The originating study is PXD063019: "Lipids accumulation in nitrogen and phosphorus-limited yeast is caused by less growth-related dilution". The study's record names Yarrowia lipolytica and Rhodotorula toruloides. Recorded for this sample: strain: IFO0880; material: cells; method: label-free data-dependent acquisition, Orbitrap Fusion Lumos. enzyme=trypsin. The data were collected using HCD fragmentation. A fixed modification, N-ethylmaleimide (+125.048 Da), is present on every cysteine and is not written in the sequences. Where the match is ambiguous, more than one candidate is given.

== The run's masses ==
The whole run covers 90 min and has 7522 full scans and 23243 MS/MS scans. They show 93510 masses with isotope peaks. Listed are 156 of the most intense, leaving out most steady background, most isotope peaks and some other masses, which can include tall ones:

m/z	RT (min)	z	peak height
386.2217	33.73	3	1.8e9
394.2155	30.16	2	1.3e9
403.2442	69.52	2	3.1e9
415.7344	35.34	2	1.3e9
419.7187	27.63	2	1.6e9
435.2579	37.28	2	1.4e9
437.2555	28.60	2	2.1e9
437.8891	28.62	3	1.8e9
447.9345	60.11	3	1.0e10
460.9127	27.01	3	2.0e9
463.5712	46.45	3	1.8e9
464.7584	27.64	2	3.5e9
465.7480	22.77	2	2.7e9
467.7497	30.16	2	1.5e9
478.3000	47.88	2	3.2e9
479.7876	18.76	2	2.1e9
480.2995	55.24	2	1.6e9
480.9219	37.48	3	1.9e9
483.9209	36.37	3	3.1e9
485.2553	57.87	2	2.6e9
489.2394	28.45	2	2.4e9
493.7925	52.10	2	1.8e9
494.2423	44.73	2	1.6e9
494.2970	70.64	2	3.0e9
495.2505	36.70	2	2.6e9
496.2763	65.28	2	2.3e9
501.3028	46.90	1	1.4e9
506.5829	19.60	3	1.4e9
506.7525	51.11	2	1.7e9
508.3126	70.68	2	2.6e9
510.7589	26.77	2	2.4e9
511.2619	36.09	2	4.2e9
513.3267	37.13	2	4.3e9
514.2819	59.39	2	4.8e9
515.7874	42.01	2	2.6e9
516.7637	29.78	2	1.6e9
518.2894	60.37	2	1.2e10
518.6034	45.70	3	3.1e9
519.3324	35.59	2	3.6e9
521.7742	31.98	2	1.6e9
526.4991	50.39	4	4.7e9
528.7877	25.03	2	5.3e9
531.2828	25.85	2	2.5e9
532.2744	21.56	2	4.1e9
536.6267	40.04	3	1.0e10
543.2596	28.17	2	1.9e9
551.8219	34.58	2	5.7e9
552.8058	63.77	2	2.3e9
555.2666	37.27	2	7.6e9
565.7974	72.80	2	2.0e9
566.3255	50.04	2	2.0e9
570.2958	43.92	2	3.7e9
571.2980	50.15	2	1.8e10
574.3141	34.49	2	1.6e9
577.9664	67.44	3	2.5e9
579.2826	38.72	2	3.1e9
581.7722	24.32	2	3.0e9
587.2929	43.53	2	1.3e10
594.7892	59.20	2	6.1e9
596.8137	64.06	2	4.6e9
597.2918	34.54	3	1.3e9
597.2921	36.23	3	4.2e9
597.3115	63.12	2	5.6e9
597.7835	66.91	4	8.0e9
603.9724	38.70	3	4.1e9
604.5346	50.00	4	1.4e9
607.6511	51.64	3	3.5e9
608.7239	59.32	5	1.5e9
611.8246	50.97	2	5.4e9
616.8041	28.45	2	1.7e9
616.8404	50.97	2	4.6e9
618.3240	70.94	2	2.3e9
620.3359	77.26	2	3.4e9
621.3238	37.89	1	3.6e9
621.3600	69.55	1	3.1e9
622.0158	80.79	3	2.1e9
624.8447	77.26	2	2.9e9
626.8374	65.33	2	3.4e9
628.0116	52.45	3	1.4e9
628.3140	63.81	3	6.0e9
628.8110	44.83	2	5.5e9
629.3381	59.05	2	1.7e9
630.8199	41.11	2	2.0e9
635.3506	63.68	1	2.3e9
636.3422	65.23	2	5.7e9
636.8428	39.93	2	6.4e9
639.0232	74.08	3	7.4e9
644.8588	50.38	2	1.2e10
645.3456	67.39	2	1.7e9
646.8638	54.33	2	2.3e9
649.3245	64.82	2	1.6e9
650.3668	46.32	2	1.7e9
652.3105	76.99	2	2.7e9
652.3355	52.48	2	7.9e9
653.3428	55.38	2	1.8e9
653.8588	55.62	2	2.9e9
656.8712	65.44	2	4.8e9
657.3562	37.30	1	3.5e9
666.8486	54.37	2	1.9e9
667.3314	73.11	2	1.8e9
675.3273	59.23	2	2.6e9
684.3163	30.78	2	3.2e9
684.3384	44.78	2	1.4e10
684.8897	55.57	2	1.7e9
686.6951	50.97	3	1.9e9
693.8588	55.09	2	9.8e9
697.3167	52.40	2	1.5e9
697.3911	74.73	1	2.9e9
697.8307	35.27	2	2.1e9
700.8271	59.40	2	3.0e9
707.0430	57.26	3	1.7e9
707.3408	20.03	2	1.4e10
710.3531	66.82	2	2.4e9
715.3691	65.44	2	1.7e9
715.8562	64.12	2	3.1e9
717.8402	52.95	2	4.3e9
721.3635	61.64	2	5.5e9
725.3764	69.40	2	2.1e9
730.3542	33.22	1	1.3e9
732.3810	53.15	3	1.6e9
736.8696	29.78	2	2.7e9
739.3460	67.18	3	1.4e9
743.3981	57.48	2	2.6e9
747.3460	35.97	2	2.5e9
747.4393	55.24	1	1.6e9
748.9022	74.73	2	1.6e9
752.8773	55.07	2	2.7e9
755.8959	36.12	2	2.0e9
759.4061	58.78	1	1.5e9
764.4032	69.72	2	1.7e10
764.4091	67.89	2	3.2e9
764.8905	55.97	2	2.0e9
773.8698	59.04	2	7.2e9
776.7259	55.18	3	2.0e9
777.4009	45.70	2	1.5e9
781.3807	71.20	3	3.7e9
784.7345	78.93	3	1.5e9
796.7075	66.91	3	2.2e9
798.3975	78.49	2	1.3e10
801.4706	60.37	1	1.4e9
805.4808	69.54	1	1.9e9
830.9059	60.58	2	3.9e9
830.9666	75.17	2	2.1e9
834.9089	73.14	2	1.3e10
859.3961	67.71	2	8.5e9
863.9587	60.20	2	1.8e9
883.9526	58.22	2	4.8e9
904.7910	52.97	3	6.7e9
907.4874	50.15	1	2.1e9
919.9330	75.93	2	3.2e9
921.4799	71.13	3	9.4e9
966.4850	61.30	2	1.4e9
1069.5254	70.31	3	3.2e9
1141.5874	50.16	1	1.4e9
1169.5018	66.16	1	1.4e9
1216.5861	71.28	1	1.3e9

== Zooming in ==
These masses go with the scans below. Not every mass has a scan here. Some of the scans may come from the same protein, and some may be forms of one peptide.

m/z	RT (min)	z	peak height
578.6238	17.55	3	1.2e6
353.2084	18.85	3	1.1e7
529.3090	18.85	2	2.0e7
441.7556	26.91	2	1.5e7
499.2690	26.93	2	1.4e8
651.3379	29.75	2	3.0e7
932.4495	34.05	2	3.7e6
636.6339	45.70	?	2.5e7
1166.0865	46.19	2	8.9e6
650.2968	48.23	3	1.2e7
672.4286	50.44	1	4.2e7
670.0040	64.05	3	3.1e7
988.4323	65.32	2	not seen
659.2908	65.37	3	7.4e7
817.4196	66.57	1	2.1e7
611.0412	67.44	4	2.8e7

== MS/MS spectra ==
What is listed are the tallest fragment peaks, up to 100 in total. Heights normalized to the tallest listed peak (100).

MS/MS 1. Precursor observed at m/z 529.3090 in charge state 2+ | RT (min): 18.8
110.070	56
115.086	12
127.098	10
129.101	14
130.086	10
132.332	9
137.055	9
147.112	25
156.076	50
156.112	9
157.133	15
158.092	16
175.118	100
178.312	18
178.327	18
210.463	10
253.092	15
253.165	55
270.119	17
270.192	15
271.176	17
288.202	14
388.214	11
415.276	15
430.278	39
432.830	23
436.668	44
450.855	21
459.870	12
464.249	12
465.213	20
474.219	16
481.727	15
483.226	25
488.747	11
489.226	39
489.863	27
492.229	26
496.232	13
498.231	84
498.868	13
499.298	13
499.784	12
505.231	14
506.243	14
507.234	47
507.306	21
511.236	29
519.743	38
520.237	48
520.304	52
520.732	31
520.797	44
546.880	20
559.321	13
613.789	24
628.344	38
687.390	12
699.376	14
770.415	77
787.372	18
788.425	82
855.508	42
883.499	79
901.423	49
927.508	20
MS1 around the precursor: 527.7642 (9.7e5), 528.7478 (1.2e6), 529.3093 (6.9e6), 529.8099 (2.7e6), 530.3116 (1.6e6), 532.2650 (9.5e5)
Assignment: IRTQEAAIR
Confidence in the match: 0.99
Close rivals: none
From: BY PROTMAP: gi|814543927|emb|CEQ38821.1| SPOSA6832_00270, partial [Sporidiobolus salmonicolor] (FGENESH: predicted gene_2.646, A0A0K3CEJ4)
Peaks accounted for:
158.092	y1-NH3
175.118	y1
253.165	b2-NH3
270.192	b2
271.176	y2-NH3
288.202	y2
430.278	y4
464.249	y8-NH3++
499.298	b4
520.304	prec-H2O++
520.797	prec-NH3++
559.321	y5
628.344	b5
699.376	b6
770.415	b7
788.425	y7
855.508	a8
883.499	b8
927.508	y8-NH3

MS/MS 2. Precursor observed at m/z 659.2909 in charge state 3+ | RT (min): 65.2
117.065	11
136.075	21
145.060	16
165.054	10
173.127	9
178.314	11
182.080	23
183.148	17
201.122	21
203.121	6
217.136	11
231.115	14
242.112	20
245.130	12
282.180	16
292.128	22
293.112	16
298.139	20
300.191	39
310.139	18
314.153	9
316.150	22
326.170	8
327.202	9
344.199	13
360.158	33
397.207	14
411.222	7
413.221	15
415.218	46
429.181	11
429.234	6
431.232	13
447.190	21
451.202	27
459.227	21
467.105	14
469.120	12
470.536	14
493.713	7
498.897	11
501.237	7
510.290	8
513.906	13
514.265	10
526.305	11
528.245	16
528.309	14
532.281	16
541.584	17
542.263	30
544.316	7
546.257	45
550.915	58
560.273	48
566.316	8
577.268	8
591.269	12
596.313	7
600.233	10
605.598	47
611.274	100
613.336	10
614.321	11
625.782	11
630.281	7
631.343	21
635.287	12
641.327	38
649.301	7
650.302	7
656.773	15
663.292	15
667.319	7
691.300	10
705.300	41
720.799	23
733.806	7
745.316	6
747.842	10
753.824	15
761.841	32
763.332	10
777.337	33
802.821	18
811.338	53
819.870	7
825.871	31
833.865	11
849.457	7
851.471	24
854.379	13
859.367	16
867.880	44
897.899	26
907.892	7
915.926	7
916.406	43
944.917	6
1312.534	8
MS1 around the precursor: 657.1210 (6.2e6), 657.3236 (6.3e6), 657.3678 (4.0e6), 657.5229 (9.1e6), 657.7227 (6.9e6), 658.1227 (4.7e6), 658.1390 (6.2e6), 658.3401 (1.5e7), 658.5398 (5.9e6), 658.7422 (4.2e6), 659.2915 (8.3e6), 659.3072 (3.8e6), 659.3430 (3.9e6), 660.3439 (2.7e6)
Assignment: SGPLDNFADRDHCIQY
Confidence in the match: 0.99
Close rivals: none
From: BY PROTMAP: gi|814543927|emb|CEQ38821.1| SPOSA6832_00270, partial [Sporidiobolus salmonicolor] (FGENESH: predicted gene_2.646, A0A0K3CEJ4)
Peaks accounted for:
117.065	a2
136.075	Y immonium
145.060	b2
182.080	y1
242.112	b3
292.128	y2-H2O
293.112	y2-NH3
310.139	y2
326.170	int(PLD)
528.245	b10-H2O++
611.274	y14+++
630.281	y15+++
663.292	b12++
745.316	y11-NH3++
753.824	y11++
802.821	y12-NH3++
811.338	y12++
833.865	b14++
859.367	y13-NH3++
867.880	y13++
897.899	b15++
907.892	y14-NH3++
916.406	y14++
944.917	y15++

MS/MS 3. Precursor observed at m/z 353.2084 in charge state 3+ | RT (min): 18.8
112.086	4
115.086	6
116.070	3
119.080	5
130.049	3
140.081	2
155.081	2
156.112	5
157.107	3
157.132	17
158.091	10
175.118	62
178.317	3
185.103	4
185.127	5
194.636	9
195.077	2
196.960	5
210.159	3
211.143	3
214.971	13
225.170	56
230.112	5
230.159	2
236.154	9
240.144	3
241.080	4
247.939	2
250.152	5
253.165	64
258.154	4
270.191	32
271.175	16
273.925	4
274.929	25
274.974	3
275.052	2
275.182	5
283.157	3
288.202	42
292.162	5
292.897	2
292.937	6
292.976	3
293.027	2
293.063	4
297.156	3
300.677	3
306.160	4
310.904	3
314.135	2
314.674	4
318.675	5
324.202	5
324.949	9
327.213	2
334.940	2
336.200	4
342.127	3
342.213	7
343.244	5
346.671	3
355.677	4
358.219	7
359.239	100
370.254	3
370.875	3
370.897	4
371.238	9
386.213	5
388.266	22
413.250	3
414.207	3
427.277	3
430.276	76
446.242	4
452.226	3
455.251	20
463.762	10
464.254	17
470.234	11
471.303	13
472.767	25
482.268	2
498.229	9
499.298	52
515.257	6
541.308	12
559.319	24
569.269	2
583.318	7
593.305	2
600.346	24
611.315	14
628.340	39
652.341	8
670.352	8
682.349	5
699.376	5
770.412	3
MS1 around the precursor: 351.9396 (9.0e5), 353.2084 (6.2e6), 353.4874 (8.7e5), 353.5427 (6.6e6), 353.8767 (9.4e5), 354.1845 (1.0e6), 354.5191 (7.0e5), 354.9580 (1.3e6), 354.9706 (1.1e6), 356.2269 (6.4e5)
The same neutral mass as scan 1, in a different charge state and at about the same time. Shared peaks include that scan's b4, b5, b6, b7, y1, y2, y4 and y5.
Assignment: IRTQEAAIR
Confidence in the match: 0.99
Close rivals: none
From: BY PROTMAP: gi|814543927|emb|CEQ38821.1| SPOSA6832_00270, partial [Sporidiobolus salmonicolor] (FGENESH: predicted gene_2.646, A0A0K3CEJ4)
Peaks accounted for:
112.086	R-NH3 immonium
157.107	y1-H2O
157.132	int(AI-CO)
158.091	y1-NH3
175.118	y1
185.127	int(AI)
230.112	int(TQ)
230.159	int(RT-CO)
240.144	int(RT-H2O)
250.152	b4++
253.165	b2-NH3
258.154	int(RT)
270.191	b2
271.175	y2-NH3
288.202	y2
306.160	b5-NH3++
314.674	b5++
342.213	y3-NH3
343.244	a3
359.239	y3
371.238	b3
386.213	int(RTQ)
413.250	y4-NH3
430.276	y4
463.762	y8-H2O++
464.254	y8-NH3++
471.303	a4
472.767	y8++
482.268	b4-NH3
499.298	b4
515.257	int(RTQE)
541.308	y5-H2O
559.319	y5
600.346	a5
611.315	b5-NH3
628.340	b5
670.352	y6-NH3
682.349	b6-NH3
699.376	b6
770.412	b7

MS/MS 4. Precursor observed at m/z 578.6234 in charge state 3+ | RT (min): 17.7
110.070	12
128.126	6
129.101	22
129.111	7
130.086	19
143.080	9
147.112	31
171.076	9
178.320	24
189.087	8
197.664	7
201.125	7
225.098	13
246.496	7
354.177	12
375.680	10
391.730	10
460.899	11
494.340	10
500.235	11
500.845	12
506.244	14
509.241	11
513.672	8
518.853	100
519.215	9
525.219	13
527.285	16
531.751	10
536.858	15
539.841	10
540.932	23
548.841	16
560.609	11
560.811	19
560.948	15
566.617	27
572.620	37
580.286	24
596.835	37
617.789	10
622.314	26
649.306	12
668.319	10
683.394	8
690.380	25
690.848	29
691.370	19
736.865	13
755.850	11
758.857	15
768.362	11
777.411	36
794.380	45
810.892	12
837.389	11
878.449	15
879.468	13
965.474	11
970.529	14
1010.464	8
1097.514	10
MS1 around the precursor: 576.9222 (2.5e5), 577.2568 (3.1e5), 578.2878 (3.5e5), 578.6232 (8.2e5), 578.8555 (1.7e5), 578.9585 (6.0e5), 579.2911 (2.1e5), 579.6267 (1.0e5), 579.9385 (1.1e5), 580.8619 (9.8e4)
Assignment: LSH[+15.9949]HSGESTVRPPADK
Confidence in the match: 0.90
Close rivals: none
From: BY PROTMAP: gi|814543927|emb|CEQ38821.1| SPOSA6832_00270, partial [Sporidiobolus salmonicolor] (FGENESH: predicted gene_2.646, A0A0K3CEJ4)
Peaks accounted for:
110.070	H immonium
129.101	y1-H2O
130.086	y1-NH3
147.112	y1
201.125	b2
354.177	b3
391.730	y7++
460.899	y13+++
527.285	y5
540.932	y15+++
572.620	prec-H2O+++
622.314	y12++
683.394	y6
690.848	y13++
736.865	b14++
758.857	y14-NH3++
794.380	b15++
810.892	y15++
970.529	y9

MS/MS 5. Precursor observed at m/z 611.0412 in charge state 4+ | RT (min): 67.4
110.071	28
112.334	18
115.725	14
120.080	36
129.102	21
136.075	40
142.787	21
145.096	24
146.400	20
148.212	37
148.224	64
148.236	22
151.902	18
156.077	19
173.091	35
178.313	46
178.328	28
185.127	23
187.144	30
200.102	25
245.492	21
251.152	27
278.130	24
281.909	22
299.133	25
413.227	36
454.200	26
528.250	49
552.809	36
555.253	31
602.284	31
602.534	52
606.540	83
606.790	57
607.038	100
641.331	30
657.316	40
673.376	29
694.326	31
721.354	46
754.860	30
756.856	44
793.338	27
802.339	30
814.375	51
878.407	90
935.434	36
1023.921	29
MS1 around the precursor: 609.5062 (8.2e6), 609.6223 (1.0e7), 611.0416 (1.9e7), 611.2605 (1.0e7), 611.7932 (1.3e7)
Assignment: QAGSQTLQDAAHTAEQYLDHTR
Confidence in the match: 0.90
Close rivals: none
From: AMP-activated protein kinase glycogen-binding domain-containing protein (AAT19DRAFT_14961, A0A2T0A9D1)
Peaks accounted for:
110.071	H immonium
136.075	Y immonium
200.102	b2
413.227	y3
454.200	b5-H2O
528.250	y4
555.253	b6-H2O
606.540	prec-H2O++++
606.790	prec-NH3++++
607.038	prec-NH3++++ iso1
641.331	y5
657.316	y17+++
721.354	y12++
756.856	y13++
814.375	y14++
878.407	y15++

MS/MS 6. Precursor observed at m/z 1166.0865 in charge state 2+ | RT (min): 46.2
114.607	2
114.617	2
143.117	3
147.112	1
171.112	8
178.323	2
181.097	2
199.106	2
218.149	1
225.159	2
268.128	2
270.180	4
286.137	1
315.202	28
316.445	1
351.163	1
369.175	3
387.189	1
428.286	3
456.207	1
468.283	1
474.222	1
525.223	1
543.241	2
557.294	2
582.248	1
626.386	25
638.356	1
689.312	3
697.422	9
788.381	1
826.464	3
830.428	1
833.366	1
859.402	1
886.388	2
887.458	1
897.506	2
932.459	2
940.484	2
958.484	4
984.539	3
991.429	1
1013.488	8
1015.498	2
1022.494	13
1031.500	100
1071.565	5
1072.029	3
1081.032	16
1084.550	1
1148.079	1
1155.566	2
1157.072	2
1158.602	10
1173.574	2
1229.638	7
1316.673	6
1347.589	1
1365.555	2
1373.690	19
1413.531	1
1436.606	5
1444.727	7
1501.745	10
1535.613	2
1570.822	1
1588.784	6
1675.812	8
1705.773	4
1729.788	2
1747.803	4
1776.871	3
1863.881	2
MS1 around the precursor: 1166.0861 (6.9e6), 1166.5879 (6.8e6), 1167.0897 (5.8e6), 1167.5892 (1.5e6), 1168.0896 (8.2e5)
Assignment: AVVPTSTSSGAGSASSSAEAPTLPAK
Confidence in the match: 0.99
Close rivals: none
From: AMP-activated protein kinase glycogen-binding domain-containing protein (AAT19DRAFT_14961, A0A2T0A9D1)
Peaks accounted for:
143.117	a2
147.112	y1
171.112	b2
181.097	int(PT-H2O)
199.106	int(PT)
218.149	y2
268.128	int(PTS-H2O)
270.180	b3
286.137	int(PTS)
315.202	y3
369.175	int(AEAP)
387.189	int(PTST)
428.286	y4
468.283	b5
474.222	int(PTSTS)
626.386	y6
638.356	b7-H2O
697.422	y7
826.464	y8
830.428	b9
887.458	b10
897.506	y9
932.459	y21++
940.484	b11-H2O
958.484	b11
984.539	y10
1015.498	b12
1022.494	y23-H2O++
1031.500	y23++
1071.565	y11
1072.029	y24-H2O++
1081.032	y24++
1155.566	b14-H2O
1157.072	prec-H2O++
1158.602	y12
1173.574	b14
1229.638	y13
1316.673	y14
1373.690	y15
1444.727	y16
1501.745	y17
1588.784	y18
1675.812	y19
1705.773	b20
1776.871	y20
1863.881	y21

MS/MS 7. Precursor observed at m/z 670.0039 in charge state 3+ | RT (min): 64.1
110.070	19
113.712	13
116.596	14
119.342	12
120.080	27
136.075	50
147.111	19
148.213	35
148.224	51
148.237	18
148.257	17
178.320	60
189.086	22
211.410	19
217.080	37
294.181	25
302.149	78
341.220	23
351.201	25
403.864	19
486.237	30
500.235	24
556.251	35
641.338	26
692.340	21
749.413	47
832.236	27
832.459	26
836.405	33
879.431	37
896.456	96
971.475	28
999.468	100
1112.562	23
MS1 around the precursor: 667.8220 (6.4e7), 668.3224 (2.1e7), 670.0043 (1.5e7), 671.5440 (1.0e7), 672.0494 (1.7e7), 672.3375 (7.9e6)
Assignment: FQRPYGSYIM[+15.9949]ENVLFK
Confidence in the match: 0.90
Close rivals: none
From: BY PROTMAP: gi|814543927|emb|CEQ38821.1| SPOSA6832_00270, partial [Sporidiobolus salmonicolor] (FGENESH: predicted gene_2.646, A0A0K3CEJ4)
Peaks accounted for:
120.080	F immonium
136.075	Y immonium
147.111	y1
294.181	y2
500.235	b8++
692.340	b5
749.413	y6
832.459	y7-CH4SO
836.405	b7
879.431	y7-NH3
896.456	y7
971.475	a8
999.468	b8
1112.562	b9

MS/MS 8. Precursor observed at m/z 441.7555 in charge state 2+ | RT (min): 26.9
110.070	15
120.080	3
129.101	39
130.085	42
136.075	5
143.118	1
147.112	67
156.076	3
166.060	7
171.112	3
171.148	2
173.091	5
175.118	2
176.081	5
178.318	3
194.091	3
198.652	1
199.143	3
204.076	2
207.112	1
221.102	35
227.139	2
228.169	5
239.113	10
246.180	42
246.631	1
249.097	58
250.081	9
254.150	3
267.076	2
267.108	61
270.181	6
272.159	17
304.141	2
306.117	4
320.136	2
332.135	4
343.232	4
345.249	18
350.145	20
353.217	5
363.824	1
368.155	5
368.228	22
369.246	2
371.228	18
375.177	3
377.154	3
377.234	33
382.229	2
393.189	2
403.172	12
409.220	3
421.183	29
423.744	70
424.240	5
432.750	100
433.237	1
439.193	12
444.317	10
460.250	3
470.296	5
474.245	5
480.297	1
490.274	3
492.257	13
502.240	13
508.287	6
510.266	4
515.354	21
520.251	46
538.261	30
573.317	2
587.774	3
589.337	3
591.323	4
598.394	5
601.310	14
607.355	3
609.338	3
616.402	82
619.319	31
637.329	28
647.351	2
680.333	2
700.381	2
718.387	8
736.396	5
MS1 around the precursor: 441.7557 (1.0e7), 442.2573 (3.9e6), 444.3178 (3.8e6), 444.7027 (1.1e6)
Assignment: EHTAVVVK
Confidence in the match: 0.99
Close rivals: none
From: AMP-activated protein kinase glycogen-binding domain-containing protein (AAT19DRAFT_14961, A0A2T0A9D1)
Peaks accounted for:
110.070	H immonium
129.101	y1-H2O
130.085	y1-NH3
143.118	int(AV-CO)
147.112	y1
171.112	int(AV)
171.148	int(VV-CO)
173.091	int(TA)
199.143	int(VV)
228.169	y2-H2O
239.113	a2
246.180	y2
249.097	b2-H2O
254.150	int(TAV-H2O)
267.108	b2
270.181	int(AVV)
272.159	int(TAV)
345.249	y3
350.145	b3-H2O
368.155	b3
368.228	y7-H2O++
369.246	int(AVVV)
371.228	int(TAVV)
377.234	y7++
409.220	int(HTAV)
421.183	b4-H2O
432.750	prec-H2O++
433.237	prec-NH3++
439.193	b4
444.317	y4
510.266	a5
515.354	y5
520.251	b5-H2O
538.261	b5
598.394	y6-H2O
609.338	a6
616.402	y6
619.319	b6-H2O
637.329	b6
718.387	b7-H2O
736.396	b7

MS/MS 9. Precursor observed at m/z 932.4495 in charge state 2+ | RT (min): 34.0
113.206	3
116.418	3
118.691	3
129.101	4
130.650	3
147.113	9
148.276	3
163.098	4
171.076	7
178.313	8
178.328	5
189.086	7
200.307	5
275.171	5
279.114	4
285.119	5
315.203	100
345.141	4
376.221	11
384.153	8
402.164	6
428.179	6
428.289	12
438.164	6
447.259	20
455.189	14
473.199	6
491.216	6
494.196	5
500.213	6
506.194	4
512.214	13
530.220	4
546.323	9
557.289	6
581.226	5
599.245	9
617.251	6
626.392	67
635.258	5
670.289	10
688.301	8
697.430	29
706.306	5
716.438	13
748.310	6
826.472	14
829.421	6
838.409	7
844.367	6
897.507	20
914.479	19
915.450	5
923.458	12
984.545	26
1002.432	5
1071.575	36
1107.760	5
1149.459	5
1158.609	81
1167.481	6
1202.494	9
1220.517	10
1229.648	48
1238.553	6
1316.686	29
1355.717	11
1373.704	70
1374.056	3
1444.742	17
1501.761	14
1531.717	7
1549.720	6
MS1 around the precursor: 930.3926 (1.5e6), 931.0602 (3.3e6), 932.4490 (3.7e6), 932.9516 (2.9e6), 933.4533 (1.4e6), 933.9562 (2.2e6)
Against scan 6, the neutral mass is about 467.27 Da lighter. Shared peaks include scan 6's y10, y11, y12, y13, y14, y15, y16 and y17. Shifted by that mass: scan 6's b11 to 491.216 (b6 here), b14 to 706.306 (b9 here).
Assignment: STSSGAGSASSSAEAPTLPAK
Confidence in the match: 0.99
Close rivals: none
From: AMP-activated protein kinase glycogen-binding domain-containing protein (AAT19DRAFT_14961, A0A2T0A9D1)
Peaks accounted for:
129.101	y1-H2O
147.113	y1
171.076	b2-H2O
189.086	b2
315.203	y3
345.141	b4-H2O
402.164	b5-H2O
428.289	y4
473.199	b6-H2O
491.216	b6
530.220	b7-H2O
617.251	b8-H2O
626.392	y6
635.258	b8
688.301	b9-H2O
697.430	y7
706.306	b9
826.472	y8
829.421	y19-H2O++
838.409	y19++
897.507	y9
923.458	prec-H2O++
984.545	y10
1071.575	y11
1149.459	b14-H2O
1158.609	y12
1167.481	b14
1220.517	b15-H2O
1229.648	y13
1316.686	y14
1373.704	y15
1444.742	y16
1501.761	y17
1531.717	b18-H2O
1549.720	b18

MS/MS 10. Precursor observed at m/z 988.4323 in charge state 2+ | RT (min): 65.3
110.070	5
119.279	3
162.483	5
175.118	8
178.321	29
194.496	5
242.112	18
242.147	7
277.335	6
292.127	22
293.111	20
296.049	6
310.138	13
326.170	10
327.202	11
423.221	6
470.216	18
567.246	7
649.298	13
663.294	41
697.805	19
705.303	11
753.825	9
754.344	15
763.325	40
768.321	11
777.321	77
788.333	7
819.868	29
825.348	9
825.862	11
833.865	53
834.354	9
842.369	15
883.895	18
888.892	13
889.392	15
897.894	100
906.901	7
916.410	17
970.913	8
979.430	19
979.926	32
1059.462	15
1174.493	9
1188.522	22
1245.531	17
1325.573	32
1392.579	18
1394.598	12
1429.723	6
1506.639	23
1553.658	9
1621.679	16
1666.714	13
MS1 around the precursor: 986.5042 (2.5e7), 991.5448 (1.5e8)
Same neutral mass as scan 2, in a different charge state and at about the same time. Shared peaks include scan 2's b3, b12++, b14++, b15++, y2, y11++ and y14++.
Assignment: SGPLDNFADRDHCIQY
Confidence in the match: 0.99
Close rivals: none
From: BY PROTMAP: gi|814543927|emb|CEQ38821.1| SPOSA6832_00270, partial [Sporidiobolus salmonicolor] (FGENESH: predicted gene_2.646, A0A0K3CEJ4)
Peaks accounted for:
110.070	H immonium
242.112	b3
242.147	int(IQ)
292.127	y2-H2O
293.111	y2-NH3
310.138	y2
326.170	int(PLD)
423.221	y3
470.216	b5
567.246	b6-NH3
663.294	b12++
753.825	y11++
768.321	b13-H2O++
777.321	b13++
788.333	y5
825.348	b14-NH3++
833.865	b14++
888.892	b15-H2O++
889.392	b15-NH3++
897.894	b15++
916.410	y14++
979.430	prec-H2O++
979.926	prec-NH3++
1059.462	y7
1174.493	y8
1188.522	b11
1245.531	y9
1325.573	b12
1392.579	y10
1506.639	y11
1553.658	b13
1621.679	y12
1666.714	b14

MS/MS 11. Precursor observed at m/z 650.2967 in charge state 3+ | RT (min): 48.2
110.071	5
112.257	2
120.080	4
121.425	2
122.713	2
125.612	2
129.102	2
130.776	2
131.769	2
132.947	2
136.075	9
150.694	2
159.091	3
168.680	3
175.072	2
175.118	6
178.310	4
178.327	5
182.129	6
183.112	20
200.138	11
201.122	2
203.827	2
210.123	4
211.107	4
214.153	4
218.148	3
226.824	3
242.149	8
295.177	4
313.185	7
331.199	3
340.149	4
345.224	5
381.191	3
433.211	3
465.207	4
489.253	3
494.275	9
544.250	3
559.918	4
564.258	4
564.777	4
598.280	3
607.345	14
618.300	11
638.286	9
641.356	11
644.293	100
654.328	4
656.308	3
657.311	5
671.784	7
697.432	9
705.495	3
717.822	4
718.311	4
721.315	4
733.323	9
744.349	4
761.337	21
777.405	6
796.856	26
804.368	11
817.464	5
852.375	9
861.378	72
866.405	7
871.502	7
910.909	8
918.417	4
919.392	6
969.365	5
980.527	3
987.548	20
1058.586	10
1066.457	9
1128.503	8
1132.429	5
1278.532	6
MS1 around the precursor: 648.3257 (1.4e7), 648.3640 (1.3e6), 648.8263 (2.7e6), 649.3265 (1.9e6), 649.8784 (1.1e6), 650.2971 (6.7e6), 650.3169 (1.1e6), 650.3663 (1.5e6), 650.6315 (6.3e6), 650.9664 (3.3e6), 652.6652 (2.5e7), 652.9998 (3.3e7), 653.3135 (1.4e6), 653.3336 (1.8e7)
Assignment: none found

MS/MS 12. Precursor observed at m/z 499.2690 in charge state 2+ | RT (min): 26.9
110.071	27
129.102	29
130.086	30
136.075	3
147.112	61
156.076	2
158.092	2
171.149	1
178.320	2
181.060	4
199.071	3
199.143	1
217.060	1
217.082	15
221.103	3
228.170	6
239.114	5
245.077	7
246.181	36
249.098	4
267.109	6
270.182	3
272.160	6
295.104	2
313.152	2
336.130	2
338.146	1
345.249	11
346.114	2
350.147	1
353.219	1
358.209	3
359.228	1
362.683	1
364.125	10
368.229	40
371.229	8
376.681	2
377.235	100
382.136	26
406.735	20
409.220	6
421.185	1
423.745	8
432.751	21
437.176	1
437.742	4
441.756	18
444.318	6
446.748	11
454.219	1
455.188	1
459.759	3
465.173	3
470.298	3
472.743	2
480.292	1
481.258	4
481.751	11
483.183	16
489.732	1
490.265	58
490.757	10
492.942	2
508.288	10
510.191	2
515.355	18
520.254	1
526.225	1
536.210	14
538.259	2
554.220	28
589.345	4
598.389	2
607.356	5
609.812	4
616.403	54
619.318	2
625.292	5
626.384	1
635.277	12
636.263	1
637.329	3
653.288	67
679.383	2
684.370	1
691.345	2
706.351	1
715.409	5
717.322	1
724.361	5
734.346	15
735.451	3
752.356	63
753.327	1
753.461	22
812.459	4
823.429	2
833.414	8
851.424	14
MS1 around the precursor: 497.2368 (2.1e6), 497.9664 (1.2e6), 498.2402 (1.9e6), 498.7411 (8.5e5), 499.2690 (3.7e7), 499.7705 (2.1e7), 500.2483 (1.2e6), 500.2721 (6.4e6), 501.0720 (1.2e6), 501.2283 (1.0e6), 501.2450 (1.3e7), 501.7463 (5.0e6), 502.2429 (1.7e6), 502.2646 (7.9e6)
Relative to scan 8, this peptide measures about 115.03 Da heavier. The two peak together, so the shorter may have broken off the longer in the ion source. The peaks in common include that scan's y1, y2, y3, y4, y5, y6 and y7++. Shifted by that mass: scan 8's b2 to 382.136 (b3 here), b3 to 483.183 (b4 here), b4 to 554.220 (b5 here), b5 to 653.288 (b6 here), b6 to 752.356 (b7 here).
Assignment: DEHTAVVVK
Confidence in the match: 0.99
Close rivals: none
From: AMP-activated protein kinase glycogen-binding domain-containing protein (AAT19DRAFT_14961, A0A2T0A9D1)
Peaks accounted for:
110.071	H immonium
129.102	y1-H2O
130.086	y1-NH3
147.112	y1
171.149	int(VV-CO)
199.143	int(VV)
217.082	a2
221.103	int(HT-H2O)
228.170	y2-H2O
239.114	int(HT)
245.077	b2
246.181	y2
249.098	int(EH-H2O)
267.109	int(EH)
270.182	int(AVV)
272.160	int(TAV)
345.249	y3
364.125	b3-H2O
368.229	y7-H2O++
371.229	int(TAVV)
376.681	b7++
377.235	y7++
382.136	b3
409.220	int(HTAV)
432.751	y8-H2O++
441.756	y8++
444.318	y4
455.188	a4
465.173	b4-H2O
483.183	b4
490.265	prec-H2O++
490.757	prec-NH3++
515.355	y5
526.225	a5
536.210	b5-H2O
554.220	b5
598.389	y6-H2O
616.403	y6
625.292	a6
635.277	b6-H2O
653.288	b6
724.361	a7
734.346	b7-H2O
735.451	y7-H2O
752.356	b7
753.461	y7
823.429	a8
833.414	b8-H2O
851.424	b8

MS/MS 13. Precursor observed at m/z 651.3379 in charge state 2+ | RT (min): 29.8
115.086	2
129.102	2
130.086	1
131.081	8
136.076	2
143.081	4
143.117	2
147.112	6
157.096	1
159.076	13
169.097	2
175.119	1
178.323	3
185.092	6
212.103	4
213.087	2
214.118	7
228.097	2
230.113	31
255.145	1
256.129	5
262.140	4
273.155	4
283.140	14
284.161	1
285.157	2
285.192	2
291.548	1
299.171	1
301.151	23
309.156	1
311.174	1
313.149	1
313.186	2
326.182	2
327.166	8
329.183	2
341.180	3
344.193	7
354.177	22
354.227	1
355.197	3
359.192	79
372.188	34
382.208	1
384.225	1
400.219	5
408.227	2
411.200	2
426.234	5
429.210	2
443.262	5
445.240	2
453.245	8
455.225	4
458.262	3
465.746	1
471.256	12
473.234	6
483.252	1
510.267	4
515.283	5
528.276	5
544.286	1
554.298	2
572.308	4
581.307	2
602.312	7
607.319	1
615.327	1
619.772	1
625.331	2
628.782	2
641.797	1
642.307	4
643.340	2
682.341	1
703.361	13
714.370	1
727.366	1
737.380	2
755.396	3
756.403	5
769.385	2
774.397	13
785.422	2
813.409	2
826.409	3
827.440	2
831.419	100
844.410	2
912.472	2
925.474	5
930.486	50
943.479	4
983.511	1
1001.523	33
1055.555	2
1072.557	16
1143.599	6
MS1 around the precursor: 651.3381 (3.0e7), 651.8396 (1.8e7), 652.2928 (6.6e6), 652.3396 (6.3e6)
Assignment: SAAAAVGATSGVPDK
Confidence in the match: 0.99
Close rivals: none
From: AMP-activated protein kinase glycogen-binding domain-containing protein (AAT19DRAFT_14961, A0A2T0A9D1)
Peaks accounted for:
115.086	int(AA-CO)
129.102	y1-H2O
130.086	y1-NH3
131.081	a2
143.081	int(AA)
147.112	y1
157.096	int(VG)
159.076	b2
185.092	int(PD-CO)
212.103	b3-H2O
213.087	int(PD)
214.118	int(AAA)
230.113	b3
262.140	y2
273.155	a4
283.140	b4-H2O
285.157	int(AAAA)
299.171	int(AAVG)
301.151	b4
313.186	int(AAAV)
329.183	int(VGAT)
341.180	y3-H2O
344.193	a5
354.177	b5-H2O
359.192	y3
372.188	b5
443.262	a6
453.245	b6-H2O
458.262	y4
465.746	y10++
471.256	b6
510.267	b7-H2O
515.283	y5
528.276	b7
572.308	y13++
581.307	b8-H2O
602.312	y6
703.361	y7
769.385	b10-H2O
774.397	y8
813.409	y9-H2O
826.409	b11-H2O
831.419	y9
844.410	b11
912.472	y10-H2O
925.474	b12-H2O
930.486	y10
943.479	b12
983.511	y11-H2O
1001.523	y11
1072.557	y12
1143.599	y13

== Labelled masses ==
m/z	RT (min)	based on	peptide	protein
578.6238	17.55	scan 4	LSH[+15.9949]HSGESTVRPPADK	BY PROTMAP: gi|814543927|emb|CEQ38821.1| SPOSA6832_00270, partial [Sporidiobolus salmonicolor] (A0A0K3CEJ4)
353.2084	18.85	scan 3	IRTQEAAIR	BY PROTMAP: gi|814543927|emb|CEQ38821.1| SPOSA6832_00270, partial [Sporidiobolus salmonicolor] (A0A0K3CEJ4)
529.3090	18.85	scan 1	IRTQEAAIR	BY PROTMAP: gi|814543927|emb|CEQ38821.1| SPOSA6832_00270, partial [Sporidiobolus salmonicolor] (A0A0K3CEJ4)
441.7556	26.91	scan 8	EHTAVVVK	AMP-activated protein kinase glycogen-binding domain-containing protein (A0A2T0A9D1)
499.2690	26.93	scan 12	DEHTAVVVK	AMP-activated protein kinase glycogen-binding domain-containing protein (A0A2T0A9D1)
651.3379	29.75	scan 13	SAAAAVGATSGVPDK	AMP-activated protein kinase glycogen-binding domain-containing protein (A0A2T0A9D1)
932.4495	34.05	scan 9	STSSGAGSASSSAEAPTLPAK	AMP-activated protein kinase glycogen-binding domain-containing protein (A0A2T0A9D1)
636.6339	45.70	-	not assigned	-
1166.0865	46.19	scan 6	AVVPTSTSSGAGSASSSAEAPTLPAK	AMP-activated protein kinase glycogen-binding domain-containing protein (A0A2T0A9D1)
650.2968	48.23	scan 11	not assigned	-
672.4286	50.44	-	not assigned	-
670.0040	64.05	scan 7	FQRPYGSYIM[+15.9949]ENVLFK	BY PROTMAP: gi|814543927|emb|CEQ38821.1| SPOSA6832_00270, partial [Sporidiobolus salmonicolor] (A0A0K3CEJ4)
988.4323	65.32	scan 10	SGPLDNFADRDHCIQY	BY PROTMAP: gi|814543927|emb|CEQ38821.1| SPOSA6832_00270, partial [Sporidiobolus salmonicolor] (A0A0K3CEJ4)
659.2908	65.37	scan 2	SGPLDNFADRDHCIQY	BY PROTMAP: gi|814543927|emb|CEQ38821.1| SPOSA6832_00270, partial [Sporidiobolus salmonicolor] (A0A0K3CEJ4)
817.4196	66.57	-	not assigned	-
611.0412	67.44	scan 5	QAGSQTLQDAAHTAEQYLDHTR	AMP-activated protein kinase glycogen-binding domain-containing protein (A0A2T0A9D1)

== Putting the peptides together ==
- Scans 1, 2, 3, 4, 7 and 10: 4 peptides of BY PROTMAP: gi|814543927|emb|CEQ38821.1| SPOSA6832_00270, partial [Sporidiobolus salmonicolor] (FGENESH: predicted gene_2.646, A0A0K3CEJ4). These scans cover residues 6-21, 262-277, 315-323 and 328-343 of its 477 residues.
- Scans 5, 6, 8, 9, 12 and 13: 6 peptides of AMP-activated protein kinase glycogen-binding domain-containing protein (AAT19DRAFT_14961, A0A2T0A9D1). These scans cover residues 320-328, 413-434, 484-498 and 545-570 of its 760 residues.